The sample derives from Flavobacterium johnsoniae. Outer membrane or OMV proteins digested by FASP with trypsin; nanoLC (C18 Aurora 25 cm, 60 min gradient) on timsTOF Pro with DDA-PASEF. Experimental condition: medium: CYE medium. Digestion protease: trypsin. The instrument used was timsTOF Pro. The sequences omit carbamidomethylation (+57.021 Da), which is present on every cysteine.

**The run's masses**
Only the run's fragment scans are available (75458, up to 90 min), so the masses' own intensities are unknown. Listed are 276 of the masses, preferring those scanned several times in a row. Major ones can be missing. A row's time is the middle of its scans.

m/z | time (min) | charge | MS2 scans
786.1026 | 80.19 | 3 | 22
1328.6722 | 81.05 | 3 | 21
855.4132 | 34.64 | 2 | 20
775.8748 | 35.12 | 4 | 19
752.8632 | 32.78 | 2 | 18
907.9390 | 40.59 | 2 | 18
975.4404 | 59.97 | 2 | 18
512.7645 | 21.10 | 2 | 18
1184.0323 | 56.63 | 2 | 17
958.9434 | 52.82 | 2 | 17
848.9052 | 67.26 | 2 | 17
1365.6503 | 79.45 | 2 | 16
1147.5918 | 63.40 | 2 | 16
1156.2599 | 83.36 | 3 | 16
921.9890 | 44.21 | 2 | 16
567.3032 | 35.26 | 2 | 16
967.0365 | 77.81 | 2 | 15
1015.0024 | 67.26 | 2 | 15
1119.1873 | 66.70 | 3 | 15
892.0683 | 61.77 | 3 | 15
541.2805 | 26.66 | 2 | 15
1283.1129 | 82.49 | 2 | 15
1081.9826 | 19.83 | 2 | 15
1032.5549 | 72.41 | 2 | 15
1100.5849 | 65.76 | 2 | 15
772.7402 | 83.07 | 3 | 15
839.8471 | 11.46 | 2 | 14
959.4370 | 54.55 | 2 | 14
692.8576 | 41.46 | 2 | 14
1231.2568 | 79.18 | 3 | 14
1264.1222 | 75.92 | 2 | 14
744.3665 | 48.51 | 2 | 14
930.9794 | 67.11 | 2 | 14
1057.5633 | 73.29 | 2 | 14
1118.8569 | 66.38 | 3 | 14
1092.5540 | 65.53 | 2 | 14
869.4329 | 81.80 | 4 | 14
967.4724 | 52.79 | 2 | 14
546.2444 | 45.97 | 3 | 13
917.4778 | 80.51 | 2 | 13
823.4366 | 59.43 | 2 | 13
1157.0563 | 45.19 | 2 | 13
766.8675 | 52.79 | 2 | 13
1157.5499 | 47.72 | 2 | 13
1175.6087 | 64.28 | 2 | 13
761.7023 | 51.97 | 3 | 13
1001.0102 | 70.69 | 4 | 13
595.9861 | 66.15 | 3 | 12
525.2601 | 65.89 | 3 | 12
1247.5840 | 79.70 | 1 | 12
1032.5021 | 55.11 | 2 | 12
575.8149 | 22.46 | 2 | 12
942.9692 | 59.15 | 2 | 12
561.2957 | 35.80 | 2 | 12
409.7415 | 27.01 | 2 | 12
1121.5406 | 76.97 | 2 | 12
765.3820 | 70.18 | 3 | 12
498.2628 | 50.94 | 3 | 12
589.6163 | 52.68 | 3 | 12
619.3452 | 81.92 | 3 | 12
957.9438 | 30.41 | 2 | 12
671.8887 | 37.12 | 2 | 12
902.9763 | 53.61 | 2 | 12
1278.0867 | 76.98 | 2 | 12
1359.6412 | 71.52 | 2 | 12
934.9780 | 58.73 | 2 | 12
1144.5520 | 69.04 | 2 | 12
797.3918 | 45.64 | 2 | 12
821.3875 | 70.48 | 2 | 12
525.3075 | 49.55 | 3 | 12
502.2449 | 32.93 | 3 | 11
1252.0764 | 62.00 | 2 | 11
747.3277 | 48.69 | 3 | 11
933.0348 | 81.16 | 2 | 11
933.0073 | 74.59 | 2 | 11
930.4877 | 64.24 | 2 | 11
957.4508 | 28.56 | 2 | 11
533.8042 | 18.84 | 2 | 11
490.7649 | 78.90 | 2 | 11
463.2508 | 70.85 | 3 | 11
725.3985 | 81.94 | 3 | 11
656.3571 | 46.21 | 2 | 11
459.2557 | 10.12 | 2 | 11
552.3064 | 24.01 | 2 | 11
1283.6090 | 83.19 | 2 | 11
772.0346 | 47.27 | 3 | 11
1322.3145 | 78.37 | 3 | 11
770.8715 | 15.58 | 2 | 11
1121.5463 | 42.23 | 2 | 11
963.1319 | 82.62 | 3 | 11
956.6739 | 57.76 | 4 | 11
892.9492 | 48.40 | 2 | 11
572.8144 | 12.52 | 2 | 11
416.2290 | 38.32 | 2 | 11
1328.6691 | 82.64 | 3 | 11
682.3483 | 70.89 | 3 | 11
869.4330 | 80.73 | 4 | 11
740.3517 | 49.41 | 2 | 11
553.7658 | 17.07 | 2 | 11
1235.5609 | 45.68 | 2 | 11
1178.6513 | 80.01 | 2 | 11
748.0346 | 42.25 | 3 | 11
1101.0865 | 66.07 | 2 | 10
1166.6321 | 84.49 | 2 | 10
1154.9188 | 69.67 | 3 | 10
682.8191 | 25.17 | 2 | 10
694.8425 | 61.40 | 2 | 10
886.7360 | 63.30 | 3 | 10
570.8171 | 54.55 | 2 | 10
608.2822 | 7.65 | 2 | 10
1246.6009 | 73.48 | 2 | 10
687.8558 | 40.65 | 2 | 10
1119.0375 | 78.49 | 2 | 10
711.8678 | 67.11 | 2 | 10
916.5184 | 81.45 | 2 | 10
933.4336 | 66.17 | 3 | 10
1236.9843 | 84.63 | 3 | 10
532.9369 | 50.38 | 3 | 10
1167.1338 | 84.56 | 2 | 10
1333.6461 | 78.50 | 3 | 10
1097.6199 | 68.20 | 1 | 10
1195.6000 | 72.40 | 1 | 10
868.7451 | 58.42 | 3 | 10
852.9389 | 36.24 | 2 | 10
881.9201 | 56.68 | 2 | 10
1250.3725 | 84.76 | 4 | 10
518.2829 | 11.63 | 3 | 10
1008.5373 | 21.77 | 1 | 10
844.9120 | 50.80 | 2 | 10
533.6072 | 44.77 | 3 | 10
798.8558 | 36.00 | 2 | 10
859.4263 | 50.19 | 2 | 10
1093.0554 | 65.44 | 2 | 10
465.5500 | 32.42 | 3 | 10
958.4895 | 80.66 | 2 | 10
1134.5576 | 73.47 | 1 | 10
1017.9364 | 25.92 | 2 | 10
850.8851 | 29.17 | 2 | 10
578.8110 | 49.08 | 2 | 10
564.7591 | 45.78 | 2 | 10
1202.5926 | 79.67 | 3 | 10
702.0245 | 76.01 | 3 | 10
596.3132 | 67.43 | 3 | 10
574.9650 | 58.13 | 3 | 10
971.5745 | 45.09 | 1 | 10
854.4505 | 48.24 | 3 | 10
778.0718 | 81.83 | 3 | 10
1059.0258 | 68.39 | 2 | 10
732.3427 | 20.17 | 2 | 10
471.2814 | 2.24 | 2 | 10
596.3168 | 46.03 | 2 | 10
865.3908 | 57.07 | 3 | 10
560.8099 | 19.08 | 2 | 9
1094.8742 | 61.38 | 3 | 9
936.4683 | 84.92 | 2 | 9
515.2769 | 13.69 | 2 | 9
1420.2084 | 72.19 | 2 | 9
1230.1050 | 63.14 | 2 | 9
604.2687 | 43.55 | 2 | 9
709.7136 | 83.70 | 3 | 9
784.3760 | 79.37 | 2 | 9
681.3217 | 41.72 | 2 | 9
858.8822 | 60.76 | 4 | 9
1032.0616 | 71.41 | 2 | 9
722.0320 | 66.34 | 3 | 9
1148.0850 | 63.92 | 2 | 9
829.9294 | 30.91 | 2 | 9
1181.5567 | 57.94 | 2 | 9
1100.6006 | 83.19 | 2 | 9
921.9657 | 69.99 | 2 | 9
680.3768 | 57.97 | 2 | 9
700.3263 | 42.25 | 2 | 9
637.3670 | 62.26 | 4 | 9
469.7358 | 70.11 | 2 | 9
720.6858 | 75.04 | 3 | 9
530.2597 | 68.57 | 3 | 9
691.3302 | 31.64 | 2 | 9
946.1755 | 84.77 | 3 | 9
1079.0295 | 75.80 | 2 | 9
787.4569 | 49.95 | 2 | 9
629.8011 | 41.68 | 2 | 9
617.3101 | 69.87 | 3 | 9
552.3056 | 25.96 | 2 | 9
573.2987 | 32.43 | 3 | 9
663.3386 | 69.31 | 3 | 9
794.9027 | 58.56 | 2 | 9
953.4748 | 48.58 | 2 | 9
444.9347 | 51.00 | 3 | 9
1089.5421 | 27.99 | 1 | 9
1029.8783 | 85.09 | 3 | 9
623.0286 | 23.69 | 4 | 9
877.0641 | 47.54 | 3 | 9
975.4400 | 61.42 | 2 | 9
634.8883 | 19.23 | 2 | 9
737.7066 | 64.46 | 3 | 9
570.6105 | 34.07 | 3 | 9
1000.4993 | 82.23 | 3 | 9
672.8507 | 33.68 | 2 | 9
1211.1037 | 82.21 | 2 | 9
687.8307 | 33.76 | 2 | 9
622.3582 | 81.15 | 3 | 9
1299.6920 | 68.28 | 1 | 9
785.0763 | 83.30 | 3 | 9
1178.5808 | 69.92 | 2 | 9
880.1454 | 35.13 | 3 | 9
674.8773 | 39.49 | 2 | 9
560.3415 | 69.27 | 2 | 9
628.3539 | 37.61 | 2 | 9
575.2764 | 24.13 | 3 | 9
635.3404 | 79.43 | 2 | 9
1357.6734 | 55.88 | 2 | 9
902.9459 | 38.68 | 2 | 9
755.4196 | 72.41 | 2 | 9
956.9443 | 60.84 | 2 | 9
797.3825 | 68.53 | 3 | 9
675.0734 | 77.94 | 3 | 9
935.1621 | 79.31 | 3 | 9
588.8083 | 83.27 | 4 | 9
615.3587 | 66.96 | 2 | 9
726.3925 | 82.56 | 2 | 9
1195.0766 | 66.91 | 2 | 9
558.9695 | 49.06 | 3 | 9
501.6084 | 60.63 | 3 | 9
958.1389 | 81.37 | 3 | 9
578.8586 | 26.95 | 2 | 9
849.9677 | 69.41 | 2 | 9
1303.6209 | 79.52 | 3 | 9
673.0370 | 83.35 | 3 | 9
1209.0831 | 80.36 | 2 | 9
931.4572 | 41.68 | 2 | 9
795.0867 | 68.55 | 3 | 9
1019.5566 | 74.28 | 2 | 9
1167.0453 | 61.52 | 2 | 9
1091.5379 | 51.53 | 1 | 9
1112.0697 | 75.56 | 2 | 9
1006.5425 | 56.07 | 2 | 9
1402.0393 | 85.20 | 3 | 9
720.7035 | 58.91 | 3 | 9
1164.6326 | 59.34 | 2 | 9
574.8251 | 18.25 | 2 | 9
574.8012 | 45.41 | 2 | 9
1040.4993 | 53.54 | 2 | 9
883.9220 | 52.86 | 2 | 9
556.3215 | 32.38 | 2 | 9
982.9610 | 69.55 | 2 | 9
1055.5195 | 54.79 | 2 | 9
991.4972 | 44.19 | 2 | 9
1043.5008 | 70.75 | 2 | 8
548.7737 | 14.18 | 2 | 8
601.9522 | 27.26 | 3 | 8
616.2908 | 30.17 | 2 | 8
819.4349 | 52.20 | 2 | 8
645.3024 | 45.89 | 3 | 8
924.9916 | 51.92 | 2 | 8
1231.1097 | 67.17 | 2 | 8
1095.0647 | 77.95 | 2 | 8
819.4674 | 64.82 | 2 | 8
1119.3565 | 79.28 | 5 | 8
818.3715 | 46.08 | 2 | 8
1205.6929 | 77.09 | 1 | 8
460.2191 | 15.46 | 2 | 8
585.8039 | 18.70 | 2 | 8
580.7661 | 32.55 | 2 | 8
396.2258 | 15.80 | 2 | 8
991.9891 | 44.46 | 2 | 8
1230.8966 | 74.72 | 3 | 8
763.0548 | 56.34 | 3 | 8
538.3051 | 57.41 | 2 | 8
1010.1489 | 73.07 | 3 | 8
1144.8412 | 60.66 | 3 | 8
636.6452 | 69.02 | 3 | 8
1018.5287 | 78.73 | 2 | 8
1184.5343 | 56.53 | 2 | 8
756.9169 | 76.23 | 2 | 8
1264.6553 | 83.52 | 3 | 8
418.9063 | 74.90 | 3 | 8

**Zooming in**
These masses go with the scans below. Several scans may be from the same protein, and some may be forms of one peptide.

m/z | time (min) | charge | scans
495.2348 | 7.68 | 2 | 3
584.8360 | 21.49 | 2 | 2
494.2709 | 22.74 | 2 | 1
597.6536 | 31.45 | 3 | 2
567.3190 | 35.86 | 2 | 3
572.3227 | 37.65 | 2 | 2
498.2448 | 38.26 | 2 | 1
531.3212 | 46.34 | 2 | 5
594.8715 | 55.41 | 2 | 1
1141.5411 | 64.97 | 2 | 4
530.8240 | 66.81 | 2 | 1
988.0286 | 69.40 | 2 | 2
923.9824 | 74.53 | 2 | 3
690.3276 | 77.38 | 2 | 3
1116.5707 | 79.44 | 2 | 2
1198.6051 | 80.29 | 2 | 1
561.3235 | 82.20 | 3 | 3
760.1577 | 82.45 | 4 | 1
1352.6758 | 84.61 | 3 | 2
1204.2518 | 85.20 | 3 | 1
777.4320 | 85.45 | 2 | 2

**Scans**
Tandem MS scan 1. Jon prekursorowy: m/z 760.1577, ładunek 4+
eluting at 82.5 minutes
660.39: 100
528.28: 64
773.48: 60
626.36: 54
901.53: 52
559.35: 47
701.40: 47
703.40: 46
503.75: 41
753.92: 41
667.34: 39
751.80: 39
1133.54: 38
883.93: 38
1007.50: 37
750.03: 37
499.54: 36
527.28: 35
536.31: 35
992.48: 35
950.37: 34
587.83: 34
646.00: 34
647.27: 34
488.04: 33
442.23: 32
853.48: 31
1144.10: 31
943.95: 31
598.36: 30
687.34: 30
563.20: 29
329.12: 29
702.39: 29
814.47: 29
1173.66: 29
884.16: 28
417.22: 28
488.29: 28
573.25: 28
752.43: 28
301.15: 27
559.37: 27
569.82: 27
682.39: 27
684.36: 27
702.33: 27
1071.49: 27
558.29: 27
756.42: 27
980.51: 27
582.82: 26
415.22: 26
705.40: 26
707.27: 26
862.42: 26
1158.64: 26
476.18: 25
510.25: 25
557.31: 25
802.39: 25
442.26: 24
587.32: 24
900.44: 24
Candidate: VALQDVINPLTNEVMVQSGQQITEAIVK (confidence 90%)
From: DNA-directed RNA polymerase subunit beta' (rpoC, A5FIJ4)
Fragment assignments: 442.23: internal DVIN | 442.26: y8-H2O++ | 510.25: b5-NH3 | 527.28: b5 | 559.35: y5 | 587.32: y11++ | 598.36: a6 | 626.36: b6 | 660.39: y6 | 773.48: y7 | 853.48: b8 | 901.53: y8 | 1173.66: y11

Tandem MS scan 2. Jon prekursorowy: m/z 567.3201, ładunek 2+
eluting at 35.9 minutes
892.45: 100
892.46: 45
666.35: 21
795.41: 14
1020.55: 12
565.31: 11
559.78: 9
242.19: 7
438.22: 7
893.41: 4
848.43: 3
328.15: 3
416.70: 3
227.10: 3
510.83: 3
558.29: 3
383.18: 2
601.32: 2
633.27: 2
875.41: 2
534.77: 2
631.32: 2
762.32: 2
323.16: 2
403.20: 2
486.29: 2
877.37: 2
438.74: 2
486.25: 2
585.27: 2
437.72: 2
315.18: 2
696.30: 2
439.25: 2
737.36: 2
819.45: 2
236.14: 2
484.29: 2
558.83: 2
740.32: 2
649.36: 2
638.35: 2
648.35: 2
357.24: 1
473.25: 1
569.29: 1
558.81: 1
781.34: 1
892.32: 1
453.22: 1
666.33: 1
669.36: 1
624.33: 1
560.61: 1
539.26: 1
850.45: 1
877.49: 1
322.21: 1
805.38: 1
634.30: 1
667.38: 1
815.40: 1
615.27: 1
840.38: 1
Candidate: LKPETINYR (confidence 99%)
From: DNA-directed RNA polymerase subunit beta' (rpoC, A5FIJ4)
Fragment assignments: 227.10: internal PE | 242.19: b2 | 322.21: b3-NH3 | 328.15: internal PET | 437.72: y7-H2O++ | 438.22: y7-NH3++ | 558.81: p-NH3++ | 565.31: y4 | 648.35: y5-H2O | 666.35: y5 | 795.41: y6 | 892.45: y7 | 1020.55: y8

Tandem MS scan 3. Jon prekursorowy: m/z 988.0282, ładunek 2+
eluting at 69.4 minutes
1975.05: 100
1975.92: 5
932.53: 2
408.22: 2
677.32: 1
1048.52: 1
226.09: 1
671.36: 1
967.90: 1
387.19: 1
Candidate: KSTAGGGEIIENPILSNFK (confidence 60%)
From: DNA-directed RNA polymerase subunit beta' (rpoC, A5FIJ4), if the peptide is right
Fragment assignments: 408.22: y3 | 932.53: y8 | 1975.05: p

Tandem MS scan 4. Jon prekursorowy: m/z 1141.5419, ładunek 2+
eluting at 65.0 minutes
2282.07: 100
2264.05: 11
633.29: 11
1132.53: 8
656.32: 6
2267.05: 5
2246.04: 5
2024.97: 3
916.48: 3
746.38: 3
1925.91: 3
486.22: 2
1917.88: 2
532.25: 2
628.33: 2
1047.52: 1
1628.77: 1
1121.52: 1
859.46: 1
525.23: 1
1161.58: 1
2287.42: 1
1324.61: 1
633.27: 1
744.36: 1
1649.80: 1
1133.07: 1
Candidate: EQVEGISTNYNMGLITNNER (confidence 99%)
From: DNA-directed RNA polymerase subunit beta' (rpoC, A5FIJ4)
Fragment assignments: 486.22: b4 | 525.23: b5-H2O | 532.25: y4 | 628.33: a6 | 633.29: y5 | 656.32: b6 | 746.38: y6 | 859.46: y7 | 916.48: y8 | 1047.52: y9 | 1121.52: b10 | 1132.53: p-H2O++ | 1161.58: y10 | 1324.61: y11 | 1649.80: b15 | 1925.91: y17 | 2024.97: y18 | 2282.07: p

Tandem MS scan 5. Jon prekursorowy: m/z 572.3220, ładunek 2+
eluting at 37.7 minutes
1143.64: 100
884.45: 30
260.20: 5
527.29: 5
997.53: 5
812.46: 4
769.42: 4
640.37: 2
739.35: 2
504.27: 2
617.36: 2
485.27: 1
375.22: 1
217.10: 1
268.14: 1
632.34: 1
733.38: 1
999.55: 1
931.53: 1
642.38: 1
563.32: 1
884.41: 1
Candidate: AGRLEIEDLK (confidence 99%)
From: DNA-directed RNA polymerase subunit beta' (rpoC, A5FIJ4)
Fragment assignments: 260.20: y2 | 268.14: b3-NH3 | 375.22: y3 | 504.27: y4 | 527.29: b5 | 563.32: p-H2O++ | 617.36: y5 | 640.37: b6 | 769.42: b7 | 884.45: b8 | 997.53: b9 | 1143.64: p

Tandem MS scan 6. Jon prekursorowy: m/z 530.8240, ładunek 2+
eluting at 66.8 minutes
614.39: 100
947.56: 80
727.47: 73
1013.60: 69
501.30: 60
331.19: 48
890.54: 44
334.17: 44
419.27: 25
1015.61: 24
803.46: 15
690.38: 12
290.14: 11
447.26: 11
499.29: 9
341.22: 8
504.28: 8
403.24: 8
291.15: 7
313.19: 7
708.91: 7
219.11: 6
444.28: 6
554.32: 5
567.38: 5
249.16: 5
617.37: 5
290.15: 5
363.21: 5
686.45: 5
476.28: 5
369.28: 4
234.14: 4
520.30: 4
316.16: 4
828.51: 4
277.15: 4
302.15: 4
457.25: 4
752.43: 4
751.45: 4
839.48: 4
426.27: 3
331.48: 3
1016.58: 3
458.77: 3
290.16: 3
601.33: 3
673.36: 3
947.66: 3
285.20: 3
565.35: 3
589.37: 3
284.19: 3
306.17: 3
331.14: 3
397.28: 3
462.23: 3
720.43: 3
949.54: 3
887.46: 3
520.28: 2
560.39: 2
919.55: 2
Candidate: IGYILGLPSK (confidence 99%)
From: DNA-directed RNA polymerase subunit beta' (rpoC, A5FIJ4)
Fragment assignments: 234.14: y2 | 277.15: internal YI | 313.19: y3-H2O | 316.16: b3-H2O | 331.19: y3 | 334.17: b3 | 397.28: internal ILGL | 419.27: a4 | 426.27: y4-H2O | 444.28: y4 | 447.26: b4 | 501.30: y5 | 589.37: a6 | 614.39: y6 | 617.37: b6 | 727.47: y7 | 890.54: y8 | 947.56: y9
Likely interfering peptide: TAAFAIPIIHQLHR [z=3] - 462.23: b5 | 690.38: y5 | 803.46: y6 | 1013.60: y8

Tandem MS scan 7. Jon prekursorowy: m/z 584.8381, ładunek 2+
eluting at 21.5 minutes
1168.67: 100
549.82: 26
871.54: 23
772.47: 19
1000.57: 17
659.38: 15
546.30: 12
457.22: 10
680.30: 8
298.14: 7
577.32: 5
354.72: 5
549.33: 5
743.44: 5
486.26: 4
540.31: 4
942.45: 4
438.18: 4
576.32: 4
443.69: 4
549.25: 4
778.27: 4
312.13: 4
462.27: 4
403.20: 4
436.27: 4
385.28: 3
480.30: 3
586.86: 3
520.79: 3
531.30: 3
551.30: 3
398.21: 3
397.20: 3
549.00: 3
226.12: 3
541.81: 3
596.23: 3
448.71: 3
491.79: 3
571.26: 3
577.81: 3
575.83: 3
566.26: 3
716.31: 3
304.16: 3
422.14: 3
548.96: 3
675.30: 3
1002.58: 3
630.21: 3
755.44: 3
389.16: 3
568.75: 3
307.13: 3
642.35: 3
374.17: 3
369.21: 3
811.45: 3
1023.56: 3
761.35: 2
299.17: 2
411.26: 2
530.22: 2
Candidate: APEVILRNEK (confidence 99%)
From: DNA-directed RNA polymerase subunit beta' (rpoC, A5FIJ4)
Fragment assignments: 298.14: b3 | 369.21: a4 | 397.20: b4 | 436.27: y7++ | 491.79: y8-H2O++ | 540.31: y9-H2O++ | 546.30: y4 | 549.33: y9++ | 575.83: p-H2O++ | 576.32: p-NH3++ | 642.35: y5-NH3 | 659.38: y5 | 755.44: y6-NH3 | 772.47: y6 | 871.54: y7 | 1000.57: y8 | 1168.67: p

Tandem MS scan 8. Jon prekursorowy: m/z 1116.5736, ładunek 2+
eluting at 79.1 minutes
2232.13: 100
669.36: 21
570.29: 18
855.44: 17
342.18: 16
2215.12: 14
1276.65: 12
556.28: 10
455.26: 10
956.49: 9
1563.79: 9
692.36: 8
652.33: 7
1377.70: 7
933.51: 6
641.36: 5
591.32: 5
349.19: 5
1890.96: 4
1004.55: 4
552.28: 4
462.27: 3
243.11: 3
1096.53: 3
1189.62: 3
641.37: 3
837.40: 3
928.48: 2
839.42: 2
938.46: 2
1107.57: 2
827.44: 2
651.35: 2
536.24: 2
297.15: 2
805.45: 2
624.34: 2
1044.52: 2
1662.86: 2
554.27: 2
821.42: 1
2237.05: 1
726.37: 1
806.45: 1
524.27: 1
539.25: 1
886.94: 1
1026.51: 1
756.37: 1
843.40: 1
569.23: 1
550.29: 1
Candidate: NQVIDVWTSANAQLTELAMK (confidence 99%)
From: DNA-directed RNA polymerase subunit beta' (rpoC, A5FIJ4)
Fragment assignments: 243.11: b2 | 342.18: b3 | 349.19: y3 | 455.26: b4 | 462.27: y4 | 552.28: b5-H2O | 570.29: b5 | 591.32: y5 | 651.35: b6-H2O | 652.33: b6-NH3 | 669.36: b6 | 692.36: y6 | 805.45: y7 | 827.44: a7 | 855.44: b7 | 933.51: y8 | 938.46: b8-H2O | 956.49: b8 | 1004.55: y9 | 1096.53: b10-H2O | 1107.57: p-H2O++ | 1189.62: y11 | 1276.65: y12 | 1377.70: y13 | 1563.79: y14 | 1662.86: y15 | 1890.96: y17 | 2232.13: p

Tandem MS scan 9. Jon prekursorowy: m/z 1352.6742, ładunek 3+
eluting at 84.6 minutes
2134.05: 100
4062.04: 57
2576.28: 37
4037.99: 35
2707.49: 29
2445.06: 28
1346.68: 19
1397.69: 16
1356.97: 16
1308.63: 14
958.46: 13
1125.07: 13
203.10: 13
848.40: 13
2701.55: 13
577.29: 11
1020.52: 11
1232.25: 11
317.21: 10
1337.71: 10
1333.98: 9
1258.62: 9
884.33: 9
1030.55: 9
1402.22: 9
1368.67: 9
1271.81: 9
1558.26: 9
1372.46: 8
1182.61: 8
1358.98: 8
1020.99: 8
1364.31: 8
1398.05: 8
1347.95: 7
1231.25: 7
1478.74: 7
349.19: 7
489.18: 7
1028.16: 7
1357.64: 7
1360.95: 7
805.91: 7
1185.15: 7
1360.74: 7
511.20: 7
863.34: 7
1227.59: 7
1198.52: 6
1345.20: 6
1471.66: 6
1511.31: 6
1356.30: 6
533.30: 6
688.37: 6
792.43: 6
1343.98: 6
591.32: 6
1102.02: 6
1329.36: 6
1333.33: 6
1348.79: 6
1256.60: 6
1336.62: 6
Candidate: LDFLTEEEYLNILDTLPQENQYLDDLDPNKFVAK (confidence 60%)
From: DNA-directed RNA polymerase subunit beta' (rpoC, A5FIJ4), if the peptide is right
Fragment assignments: 489.18: internal TEEE | 848.40: b7 | 1345.20: y23++ | 1346.68: p-H2O+++ | 1402.22: y24++ | 2134.05: y18 | 2576.28: y22

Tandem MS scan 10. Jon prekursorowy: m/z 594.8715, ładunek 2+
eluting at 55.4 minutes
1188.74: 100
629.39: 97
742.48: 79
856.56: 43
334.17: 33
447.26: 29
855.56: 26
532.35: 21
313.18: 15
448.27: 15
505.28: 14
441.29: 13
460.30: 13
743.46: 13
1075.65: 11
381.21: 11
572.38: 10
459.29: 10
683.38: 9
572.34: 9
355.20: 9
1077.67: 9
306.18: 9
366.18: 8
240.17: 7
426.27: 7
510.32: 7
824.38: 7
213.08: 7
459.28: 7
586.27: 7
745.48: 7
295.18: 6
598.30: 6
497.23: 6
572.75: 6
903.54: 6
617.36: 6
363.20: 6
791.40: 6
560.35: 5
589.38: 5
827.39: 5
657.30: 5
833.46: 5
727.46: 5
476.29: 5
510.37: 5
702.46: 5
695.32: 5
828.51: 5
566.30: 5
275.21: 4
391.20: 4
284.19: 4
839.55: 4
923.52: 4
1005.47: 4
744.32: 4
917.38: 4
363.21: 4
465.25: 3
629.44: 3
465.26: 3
Against scan 6, this peptide measures about 128.10 Da heavier. The peaks in common include scan 6's b3, b4 and b6. Moved by the same mass: scan 6's y3 to 459.29 (y4 here), y4 to 572.38 (y5 here), y5 to 629.39 (y6 here), y6 to 742.48 (y7 here), y7 to 855.56 (y8 here).
Candidate: IGYILGLPSKK (confidence 99%)
From: DNA-directed RNA polymerase subunit beta' (rpoC, A5FIJ4)
Fragment assignments: 275.21: y2 | 284.19: internal ILG | 295.18: internal PSK-H2O | 306.18: a3 | 313.18: internal PSK | 334.17: b3 | 355.20: internal GLPS | 441.29: y4-H2O | 447.26: b4 | 459.29: y4 | 560.35: b5 | 572.38: y5 | 617.36: b6 | 629.39: y6 | 742.48: y7 | 855.56: y8 | 1075.65: y10 | 1188.74: p

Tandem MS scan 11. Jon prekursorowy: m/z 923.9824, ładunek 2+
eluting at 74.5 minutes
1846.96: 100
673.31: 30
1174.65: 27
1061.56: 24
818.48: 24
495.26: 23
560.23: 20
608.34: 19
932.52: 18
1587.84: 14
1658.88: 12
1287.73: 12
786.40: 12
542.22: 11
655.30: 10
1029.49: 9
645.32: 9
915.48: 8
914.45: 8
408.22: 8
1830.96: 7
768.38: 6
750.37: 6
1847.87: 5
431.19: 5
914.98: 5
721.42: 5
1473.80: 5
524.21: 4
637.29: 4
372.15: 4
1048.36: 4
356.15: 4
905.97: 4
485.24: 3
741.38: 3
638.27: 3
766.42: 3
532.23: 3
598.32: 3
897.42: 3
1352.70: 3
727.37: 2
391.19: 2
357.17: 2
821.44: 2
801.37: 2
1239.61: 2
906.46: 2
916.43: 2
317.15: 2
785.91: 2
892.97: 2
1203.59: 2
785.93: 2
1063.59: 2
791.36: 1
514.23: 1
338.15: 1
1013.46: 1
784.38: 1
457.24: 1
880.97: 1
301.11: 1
Candidate: STAGGGEIIENPILSNFK (confidence 99%)
From: DNA-directed RNA polymerase subunit beta' (rpoC, A5FIJ4)
Fragment assignments: 301.11: internal GGGE | 317.15: b4 | 356.15: b5-H2O | 391.19: y3-NH3 | 408.22: y3 | 431.19: b6 | 495.26: y4 | 532.23: a7 | 542.22: b7-H2O | 560.23: b7 | 608.34: y5 | 645.32: a8 | 655.30: b8-H2O | 673.31: b8 | 721.42: y6 | 768.38: b9-H2O | 785.91: y15-NH3++ | 786.40: b9 | 818.48: y7 | 821.44: y16-NH3++ | 897.42: b10-H2O | 914.98: p-H2O++ | 915.48: p-NH3++ | 932.52: y8 | 1029.49: b11 | 1061.56: y9 | 1174.65: y10 | 1239.61: b13 | 1287.73: y11 | 1352.70: b14 | 1473.80: y13 | 1587.84: y15 | 1658.88: y16 | 1846.96: p

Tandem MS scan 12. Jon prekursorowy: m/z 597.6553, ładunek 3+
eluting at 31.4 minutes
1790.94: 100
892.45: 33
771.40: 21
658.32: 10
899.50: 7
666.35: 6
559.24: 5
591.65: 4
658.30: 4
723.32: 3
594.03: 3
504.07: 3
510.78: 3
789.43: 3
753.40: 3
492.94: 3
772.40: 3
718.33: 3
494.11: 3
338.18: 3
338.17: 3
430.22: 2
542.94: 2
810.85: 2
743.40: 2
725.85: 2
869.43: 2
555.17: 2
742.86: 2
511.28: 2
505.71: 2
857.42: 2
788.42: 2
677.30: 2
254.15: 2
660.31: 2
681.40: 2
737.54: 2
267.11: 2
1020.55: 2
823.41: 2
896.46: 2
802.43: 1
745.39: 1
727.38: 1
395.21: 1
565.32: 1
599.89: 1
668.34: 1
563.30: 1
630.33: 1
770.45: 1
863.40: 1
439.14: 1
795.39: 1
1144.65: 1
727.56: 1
Compared with scan 2, this peptide measures about 657.32 Da heavier. Recurring here: scan 2's y4, y5, y6, y7 and y8. Shifted by that mass: scan 2's b2 to 899.50 (b8 here).
Candidate: ESRGEVLKPETINYR (confidence 99%)
From: DNA-directed RNA polymerase subunit beta' (rpoC, A5FIJ4)
Fragment assignments: 338.18: y2 | 510.78: y8++ | 559.24: b5 | 563.30: b10++ | 565.32: y4 | 591.65: p-H2O+++ | 658.32: b6 | 666.35: y5 | 727.38: b13++ | 753.40: b7-H2O | 771.40: b7 | 795.39: y6 | 892.45: y7 | 899.50: b8 | 1020.55: y8 | 1790.94: p

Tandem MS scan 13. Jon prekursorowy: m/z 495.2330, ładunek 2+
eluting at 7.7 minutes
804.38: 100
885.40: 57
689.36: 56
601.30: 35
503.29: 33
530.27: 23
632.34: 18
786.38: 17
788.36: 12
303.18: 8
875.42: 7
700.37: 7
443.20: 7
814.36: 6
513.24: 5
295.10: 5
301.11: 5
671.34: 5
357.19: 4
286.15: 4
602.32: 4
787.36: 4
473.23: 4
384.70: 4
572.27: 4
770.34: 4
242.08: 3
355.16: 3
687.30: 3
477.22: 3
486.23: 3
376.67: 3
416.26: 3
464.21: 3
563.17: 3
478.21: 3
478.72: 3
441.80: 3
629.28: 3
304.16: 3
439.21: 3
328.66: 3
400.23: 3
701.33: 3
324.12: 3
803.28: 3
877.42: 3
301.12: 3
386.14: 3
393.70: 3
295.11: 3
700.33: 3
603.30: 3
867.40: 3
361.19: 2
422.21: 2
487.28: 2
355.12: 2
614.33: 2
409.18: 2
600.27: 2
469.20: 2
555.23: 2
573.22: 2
Candidate: NADGESLQR (confidence 99%)
From: DNA-directed RNA polymerase subunit beta' (rpoC, A5FIJ4)
Fragment assignments: 286.15: y2-NH3 | 301.11: b3 | 303.18: y2 | 393.70: y7-H2O++ | 416.26: y3 | 486.23: p-H2O++ | 503.29: y4 | 614.33: y5-H2O | 632.34: y5 | 671.34: y6-H2O | 687.30: b7 | 689.36: y6 | 786.38: y7-H2O | 787.36: y7-NH3 | 804.38: y7 | 875.42: y8

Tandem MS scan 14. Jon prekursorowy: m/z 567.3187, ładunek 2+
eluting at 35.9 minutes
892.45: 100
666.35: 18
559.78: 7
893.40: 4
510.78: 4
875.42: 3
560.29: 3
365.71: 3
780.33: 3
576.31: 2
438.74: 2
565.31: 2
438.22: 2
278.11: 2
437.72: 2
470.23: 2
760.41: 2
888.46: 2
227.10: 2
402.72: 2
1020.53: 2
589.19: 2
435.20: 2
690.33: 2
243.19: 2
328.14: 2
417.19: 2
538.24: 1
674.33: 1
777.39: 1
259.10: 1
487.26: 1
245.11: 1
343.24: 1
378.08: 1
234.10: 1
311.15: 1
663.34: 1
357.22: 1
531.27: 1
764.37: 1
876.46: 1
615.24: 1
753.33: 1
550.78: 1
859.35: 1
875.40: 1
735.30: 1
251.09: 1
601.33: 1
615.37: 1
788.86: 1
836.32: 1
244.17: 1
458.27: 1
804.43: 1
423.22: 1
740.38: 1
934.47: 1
Same precursor as scan 2 and at about the same time. The peaks in common include scan 2's y4, y5, y7 and y8.
Candidate: LKPETINYR (confidence 95%)
From: DNA-directed RNA polymerase subunit beta' (rpoC, A5FIJ4)
Fragment assignments: 227.10: internal PE | 435.20: y3-NH3 | 437.72: y7-H2O++ | 438.22: y7-H2O++ isotope | 510.78: y8++ | 565.31: y4 | 666.35: y5 | 777.39: y6-H2O | 875.42: y7-NH3 | 892.45: y7 | 1020.53: y8

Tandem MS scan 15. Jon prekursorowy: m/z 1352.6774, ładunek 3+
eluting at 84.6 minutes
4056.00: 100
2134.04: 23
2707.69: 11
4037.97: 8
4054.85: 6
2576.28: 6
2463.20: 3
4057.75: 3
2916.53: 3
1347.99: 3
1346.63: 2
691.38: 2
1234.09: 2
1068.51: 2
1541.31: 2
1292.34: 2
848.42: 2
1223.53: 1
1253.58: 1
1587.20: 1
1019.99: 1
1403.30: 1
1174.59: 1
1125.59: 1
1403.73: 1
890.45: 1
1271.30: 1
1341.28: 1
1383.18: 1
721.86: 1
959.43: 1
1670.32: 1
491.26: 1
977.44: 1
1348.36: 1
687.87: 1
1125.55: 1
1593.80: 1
Candidate: LDFLTEEEYLNILDTLPQENQYLDDLDPNKFVAK (confidence 90%)
From: DNA-directed RNA polymerase subunit beta' (rpoC, A5FIJ4)
Fragment assignments: 687.87: y12++ | 848.42: b7 | 890.45: y15++ | 959.43: b8-H2O | 977.44: b8 | 1174.59: y20++ | 1253.58: b10 | 1593.80: b13 | 2134.04: y18 | 2463.20: y21 | 2576.28: y22 | 2916.53: y25 | 4056.00: p

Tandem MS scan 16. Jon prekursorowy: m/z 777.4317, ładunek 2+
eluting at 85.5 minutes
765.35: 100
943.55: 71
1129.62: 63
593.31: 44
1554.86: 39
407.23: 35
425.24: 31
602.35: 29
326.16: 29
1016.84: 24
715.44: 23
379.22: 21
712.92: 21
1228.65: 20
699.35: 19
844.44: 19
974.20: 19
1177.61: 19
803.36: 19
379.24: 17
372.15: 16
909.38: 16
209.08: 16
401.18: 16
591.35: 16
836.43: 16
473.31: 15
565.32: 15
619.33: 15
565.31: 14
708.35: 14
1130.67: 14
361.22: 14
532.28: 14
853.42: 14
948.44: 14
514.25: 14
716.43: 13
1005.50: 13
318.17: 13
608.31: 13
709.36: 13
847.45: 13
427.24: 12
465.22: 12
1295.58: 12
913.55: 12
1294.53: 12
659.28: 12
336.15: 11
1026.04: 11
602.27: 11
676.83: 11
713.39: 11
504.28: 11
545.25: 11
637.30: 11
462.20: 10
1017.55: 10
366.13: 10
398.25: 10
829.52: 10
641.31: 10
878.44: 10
Candidate: EPVVWDILENVIK (confidence 99%)
From: DNA-directed RNA polymerase subunit beta' (rpoC, A5FIJ4)
Fragment assignments: 401.18: internal VWD | 407.23: b4-H2O | 425.24: b4 | 473.31: y4 | 565.32: y9++ | 593.31: b5-H2O | 602.35: y5 | 708.35: b6-H2O | 712.92: y12++ | 715.44: y6 | 943.55: y8 | 1129.62: y9

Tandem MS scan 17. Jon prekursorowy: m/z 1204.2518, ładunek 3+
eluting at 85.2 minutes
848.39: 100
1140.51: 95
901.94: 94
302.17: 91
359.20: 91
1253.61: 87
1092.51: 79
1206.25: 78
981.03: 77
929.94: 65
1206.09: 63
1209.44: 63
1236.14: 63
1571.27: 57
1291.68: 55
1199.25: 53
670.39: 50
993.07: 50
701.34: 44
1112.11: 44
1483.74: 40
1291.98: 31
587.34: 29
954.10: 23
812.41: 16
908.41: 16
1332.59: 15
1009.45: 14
Candidate: LDFLTEEEYLNILDTLPQENQYLDDLDPNK (confidence 60%)
From: DNA-directed RNA polymerase subunit beta' (rpoC, A5FIJ4), if the peptide is right
Fragment assignments: 701.34: y6 | 848.39: b7 | 1092.51: y9 | 1140.51: b9 | 1236.14: y21++ | 1253.61: b10

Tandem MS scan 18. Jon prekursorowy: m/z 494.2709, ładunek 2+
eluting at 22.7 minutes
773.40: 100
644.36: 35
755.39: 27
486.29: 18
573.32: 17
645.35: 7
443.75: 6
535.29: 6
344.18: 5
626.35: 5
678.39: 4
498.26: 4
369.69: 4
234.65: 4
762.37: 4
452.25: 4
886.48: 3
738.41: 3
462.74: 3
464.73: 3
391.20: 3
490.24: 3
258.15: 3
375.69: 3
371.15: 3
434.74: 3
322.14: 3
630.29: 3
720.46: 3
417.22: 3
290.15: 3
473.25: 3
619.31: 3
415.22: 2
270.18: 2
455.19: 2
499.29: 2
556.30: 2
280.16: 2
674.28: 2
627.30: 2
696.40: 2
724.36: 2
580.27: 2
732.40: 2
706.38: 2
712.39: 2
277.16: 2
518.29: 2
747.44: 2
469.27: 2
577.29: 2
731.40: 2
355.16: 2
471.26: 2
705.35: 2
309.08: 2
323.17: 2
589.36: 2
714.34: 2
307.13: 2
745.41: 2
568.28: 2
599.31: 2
Candidate: TIEASPIEK (confidence 99%)
From: DNA-directed RNA polymerase subunit beta' (rpoC, A5FIJ4)
Fragment assignments: 234.65: y4-H2O++ | 258.15: y2-H2O | 344.18: b3 | 415.22: b4 | 434.74: y8-H2O++ | 443.75: y8++ | 469.27: y4-NH3 | 486.29: y4 | 556.30: y5-NH3 | 573.32: y5 | 599.31: b6 | 626.35: y6-H2O | 644.36: y6 | 712.39: b7 | 755.39: y7-H2O | 773.40: y7 | 886.48: y8

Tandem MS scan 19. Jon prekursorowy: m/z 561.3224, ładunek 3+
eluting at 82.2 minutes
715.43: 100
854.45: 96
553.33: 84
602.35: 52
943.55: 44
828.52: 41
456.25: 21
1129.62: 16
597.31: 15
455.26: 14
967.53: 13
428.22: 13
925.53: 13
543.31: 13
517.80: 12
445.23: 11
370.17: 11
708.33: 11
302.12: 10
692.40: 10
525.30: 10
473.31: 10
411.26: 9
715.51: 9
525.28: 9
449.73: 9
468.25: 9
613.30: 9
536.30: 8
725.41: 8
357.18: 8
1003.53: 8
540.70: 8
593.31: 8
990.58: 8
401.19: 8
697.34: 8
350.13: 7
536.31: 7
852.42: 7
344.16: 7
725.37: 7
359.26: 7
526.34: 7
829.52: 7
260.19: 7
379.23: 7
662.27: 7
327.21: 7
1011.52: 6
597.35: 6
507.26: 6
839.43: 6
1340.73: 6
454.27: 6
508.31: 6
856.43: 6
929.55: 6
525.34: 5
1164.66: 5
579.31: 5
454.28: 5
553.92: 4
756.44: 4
Relative to scan 16, the neutral mass is about 128.10 Da heavier. The peaks in common include scan 16's y4, y5, y6, y8 and y9. Moved by the same mass: scan 16's b4 to 553.33 (b5 here).
Candidate: KEPVVWDILENVIK (confidence 99%)
From: DNA-directed RNA polymerase subunit beta' (rpoC, A5FIJ4)
Fragment assignments: 327.21: a3 | 357.18: internal LEN | 454.27: b4 | 456.25: internal LENV | 473.31: y4 | 525.34: a5 | 536.31: b5-NH3 | 553.33: b5 | 602.35: y5 | 715.43: y6 | 828.52: y7 | 854.45: b7 | 925.53: y8-H2O | 943.55: y8 | 967.53: b8 | 1129.62: y9

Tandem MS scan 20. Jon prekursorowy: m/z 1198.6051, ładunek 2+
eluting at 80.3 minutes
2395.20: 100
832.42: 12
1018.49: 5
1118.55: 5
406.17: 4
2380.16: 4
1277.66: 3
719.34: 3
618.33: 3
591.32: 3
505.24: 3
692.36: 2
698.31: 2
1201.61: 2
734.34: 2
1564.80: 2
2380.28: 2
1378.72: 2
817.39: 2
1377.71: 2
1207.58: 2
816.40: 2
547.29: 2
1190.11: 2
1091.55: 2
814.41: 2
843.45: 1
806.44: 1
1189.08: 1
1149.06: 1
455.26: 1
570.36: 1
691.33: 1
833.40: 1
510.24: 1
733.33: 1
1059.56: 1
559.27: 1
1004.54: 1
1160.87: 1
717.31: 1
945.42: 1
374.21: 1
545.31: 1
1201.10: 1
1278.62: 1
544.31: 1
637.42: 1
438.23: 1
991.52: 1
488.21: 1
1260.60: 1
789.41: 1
Candidate: YNQVIDVWTSANAQLTELAMK selected as M+1 (confidence 90%)
From: DNA-directed RNA polymerase subunit beta' (rpoC, A5FIJ4)
Fragment assignments: 406.17: b3 | 488.21: b4-NH3 | 505.24: b4 | 591.32: y5 | 618.33: b5 | 692.36: y6 | 814.41: b7-H2O | 832.42: b7 | 1004.54: y9 | 1018.49: b8 | 1059.56: y19++ | 1260.60: b11-NH3 | 1377.71: y13 | 1378.72: y13 isotope | 2395.20: p

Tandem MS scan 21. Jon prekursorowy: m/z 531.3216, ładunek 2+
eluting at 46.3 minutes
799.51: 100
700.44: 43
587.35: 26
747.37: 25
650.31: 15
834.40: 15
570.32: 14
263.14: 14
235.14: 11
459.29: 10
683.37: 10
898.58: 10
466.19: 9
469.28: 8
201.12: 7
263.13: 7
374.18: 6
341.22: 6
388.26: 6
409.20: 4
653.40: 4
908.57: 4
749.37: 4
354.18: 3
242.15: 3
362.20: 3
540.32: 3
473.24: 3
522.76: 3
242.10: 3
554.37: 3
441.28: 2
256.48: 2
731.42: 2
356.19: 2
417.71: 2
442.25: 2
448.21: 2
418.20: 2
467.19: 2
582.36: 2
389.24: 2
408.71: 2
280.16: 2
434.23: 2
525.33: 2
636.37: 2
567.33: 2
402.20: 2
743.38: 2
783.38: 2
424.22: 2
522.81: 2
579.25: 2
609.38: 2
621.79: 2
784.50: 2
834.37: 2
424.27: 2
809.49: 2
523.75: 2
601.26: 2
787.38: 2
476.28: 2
Candidate: YVVIQAGIAK (confidence 99%)
From: DNA-directed RNA polymerase subunit beta' (rpoC, A5FIJ4)
Fragment assignments: 201.12: y2-NH3 | 235.14: a2 | 242.15: internal IQ | 263.14: b2 | 341.22: internal VIQ | 362.20: b3 | 388.26: y4 | 441.28: y9-NH3++ | 459.29: y5 | 522.81: p-NH3++ | 570.32: y6-NH3 | 587.35: y6 | 700.44: y7 | 731.42: b7 | 799.51: y8 | 898.58: y9
Likely interfering peptide: DLSPLAGM(ox)DK [z=2] - 466.19: y4 | 650.31: y6 | 747.37: y7 | 834.40: y8

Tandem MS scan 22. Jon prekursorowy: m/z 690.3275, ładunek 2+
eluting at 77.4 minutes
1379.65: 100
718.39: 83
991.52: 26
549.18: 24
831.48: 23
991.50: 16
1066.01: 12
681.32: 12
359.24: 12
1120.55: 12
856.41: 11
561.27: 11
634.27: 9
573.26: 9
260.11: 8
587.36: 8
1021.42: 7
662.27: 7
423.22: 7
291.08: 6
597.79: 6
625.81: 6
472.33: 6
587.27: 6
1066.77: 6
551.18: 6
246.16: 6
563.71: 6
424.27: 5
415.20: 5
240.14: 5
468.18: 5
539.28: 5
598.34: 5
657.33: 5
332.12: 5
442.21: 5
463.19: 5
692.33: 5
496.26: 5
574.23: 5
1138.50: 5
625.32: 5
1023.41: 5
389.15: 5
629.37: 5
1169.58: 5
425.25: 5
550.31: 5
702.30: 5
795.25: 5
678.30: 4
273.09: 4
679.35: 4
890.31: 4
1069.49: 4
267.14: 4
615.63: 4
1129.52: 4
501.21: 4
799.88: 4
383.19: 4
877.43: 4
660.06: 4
Candidate: MGAECIMDLLAR (confidence 99%)
From: DNA-directed RNA polymerase subunit beta' (rpoC, A5FIJ4)
Fragment assignments: 246.16: y2 | 260.11: b3 | 359.24: y3 | 389.15: b4 | 472.33: y4 | 496.26: y8++ | 549.18: b5 | 587.36: y5 | 634.27: a6 | 662.27: b6 | 681.32: p-H2O++ | 718.39: y6 | 831.48: y7 | 890.31: b8-H2O | 991.50: y8 | 1021.42: b9 | 1120.55: y9 | 1379.65: p

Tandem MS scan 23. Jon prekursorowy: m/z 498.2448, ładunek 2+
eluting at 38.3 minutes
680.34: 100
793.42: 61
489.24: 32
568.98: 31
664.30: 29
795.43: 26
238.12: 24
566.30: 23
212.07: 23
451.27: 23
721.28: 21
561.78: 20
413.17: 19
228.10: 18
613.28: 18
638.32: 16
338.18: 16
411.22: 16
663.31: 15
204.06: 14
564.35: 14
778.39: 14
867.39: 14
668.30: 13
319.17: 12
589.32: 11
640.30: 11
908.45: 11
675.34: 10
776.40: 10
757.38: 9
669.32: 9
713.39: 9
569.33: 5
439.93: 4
Candidate: SDLNDLYR (confidence 99%)
From: DNA-directed RNA polymerase subunit beta' (rpoC, A5FIJ4)
Fragment assignments: 338.18: y2 | 413.17: b4-NH3 | 451.27: y3 | 489.24: p-H2O++ | 566.30: y4 | 640.30: b6-H2O | 663.31: y5-NH3 | 680.34: y5 | 776.40: y6-NH3 | 793.42: y6 | 908.45: y7

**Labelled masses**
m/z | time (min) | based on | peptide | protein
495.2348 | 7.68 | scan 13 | NADGESLQR | rpoC
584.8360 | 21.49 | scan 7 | APEVILRNEK | rpoC
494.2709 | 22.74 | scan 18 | TIEASPIEK | rpoC
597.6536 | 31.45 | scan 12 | ESRGEVLKPETINYR | rpoC
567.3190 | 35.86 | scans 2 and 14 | LKPETINYR | rpoC
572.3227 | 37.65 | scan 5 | AGRLEIEDLK | rpoC
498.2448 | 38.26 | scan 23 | SDLNDLYR | rpoC
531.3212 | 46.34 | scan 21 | YVVIQAGIAK | rpoC
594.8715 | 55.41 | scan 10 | IGYILGLPSKK | rpoC
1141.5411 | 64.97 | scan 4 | EQVEGISTNYNMGLITNNER | rpoC
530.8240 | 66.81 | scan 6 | IGYILGLPSK | rpoC
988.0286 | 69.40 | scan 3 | KSTAGGGEIIENPILSNFK (uncertain) | rpoC, if the peptide is right
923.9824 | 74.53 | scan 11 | STAGGGEIIENPILSNFK | rpoC
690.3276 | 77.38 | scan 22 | MGAECIMDLLAR | rpoC
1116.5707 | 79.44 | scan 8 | NQVIDVWTSANAQLTELAMK | rpoC
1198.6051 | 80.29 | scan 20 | YNQVIDVWTSANAQLTELAMK selected as M+1 | rpoC
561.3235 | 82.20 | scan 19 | KEPVVWDILENVIK | rpoC
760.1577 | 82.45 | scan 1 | VALQDVINPLTNEVMVQSGQQITEAIVK | rpoC
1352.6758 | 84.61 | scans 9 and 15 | LDFLTEEEYLNILDTLPQENQYLDDLDPNKFVAK | rpoC
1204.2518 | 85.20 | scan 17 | LDFLTEEEYLNILDTLPQENQYLDDLDPNK (uncertain) | rpoC, if the peptide is right
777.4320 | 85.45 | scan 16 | EPVVWDILENVIK | rpoC

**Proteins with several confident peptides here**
- Scans 1, 2, 4, 5, 6, 7, 8, 10, 11, 12, 13, 14, 15, 16, 18, 19, 20, 21, 22 and 23: 19 peptides of DNA-directed RNA polymerase subunit beta' (rpoC, A5FIJ4). These scans cover residues 33-47, 124-134, 144-208, 284-291, 308-317, 425-438, 679-719, 762-779, 858-894 and 970-979 of its 1436 residues. Scans 3, 9 and 17 may belong here too.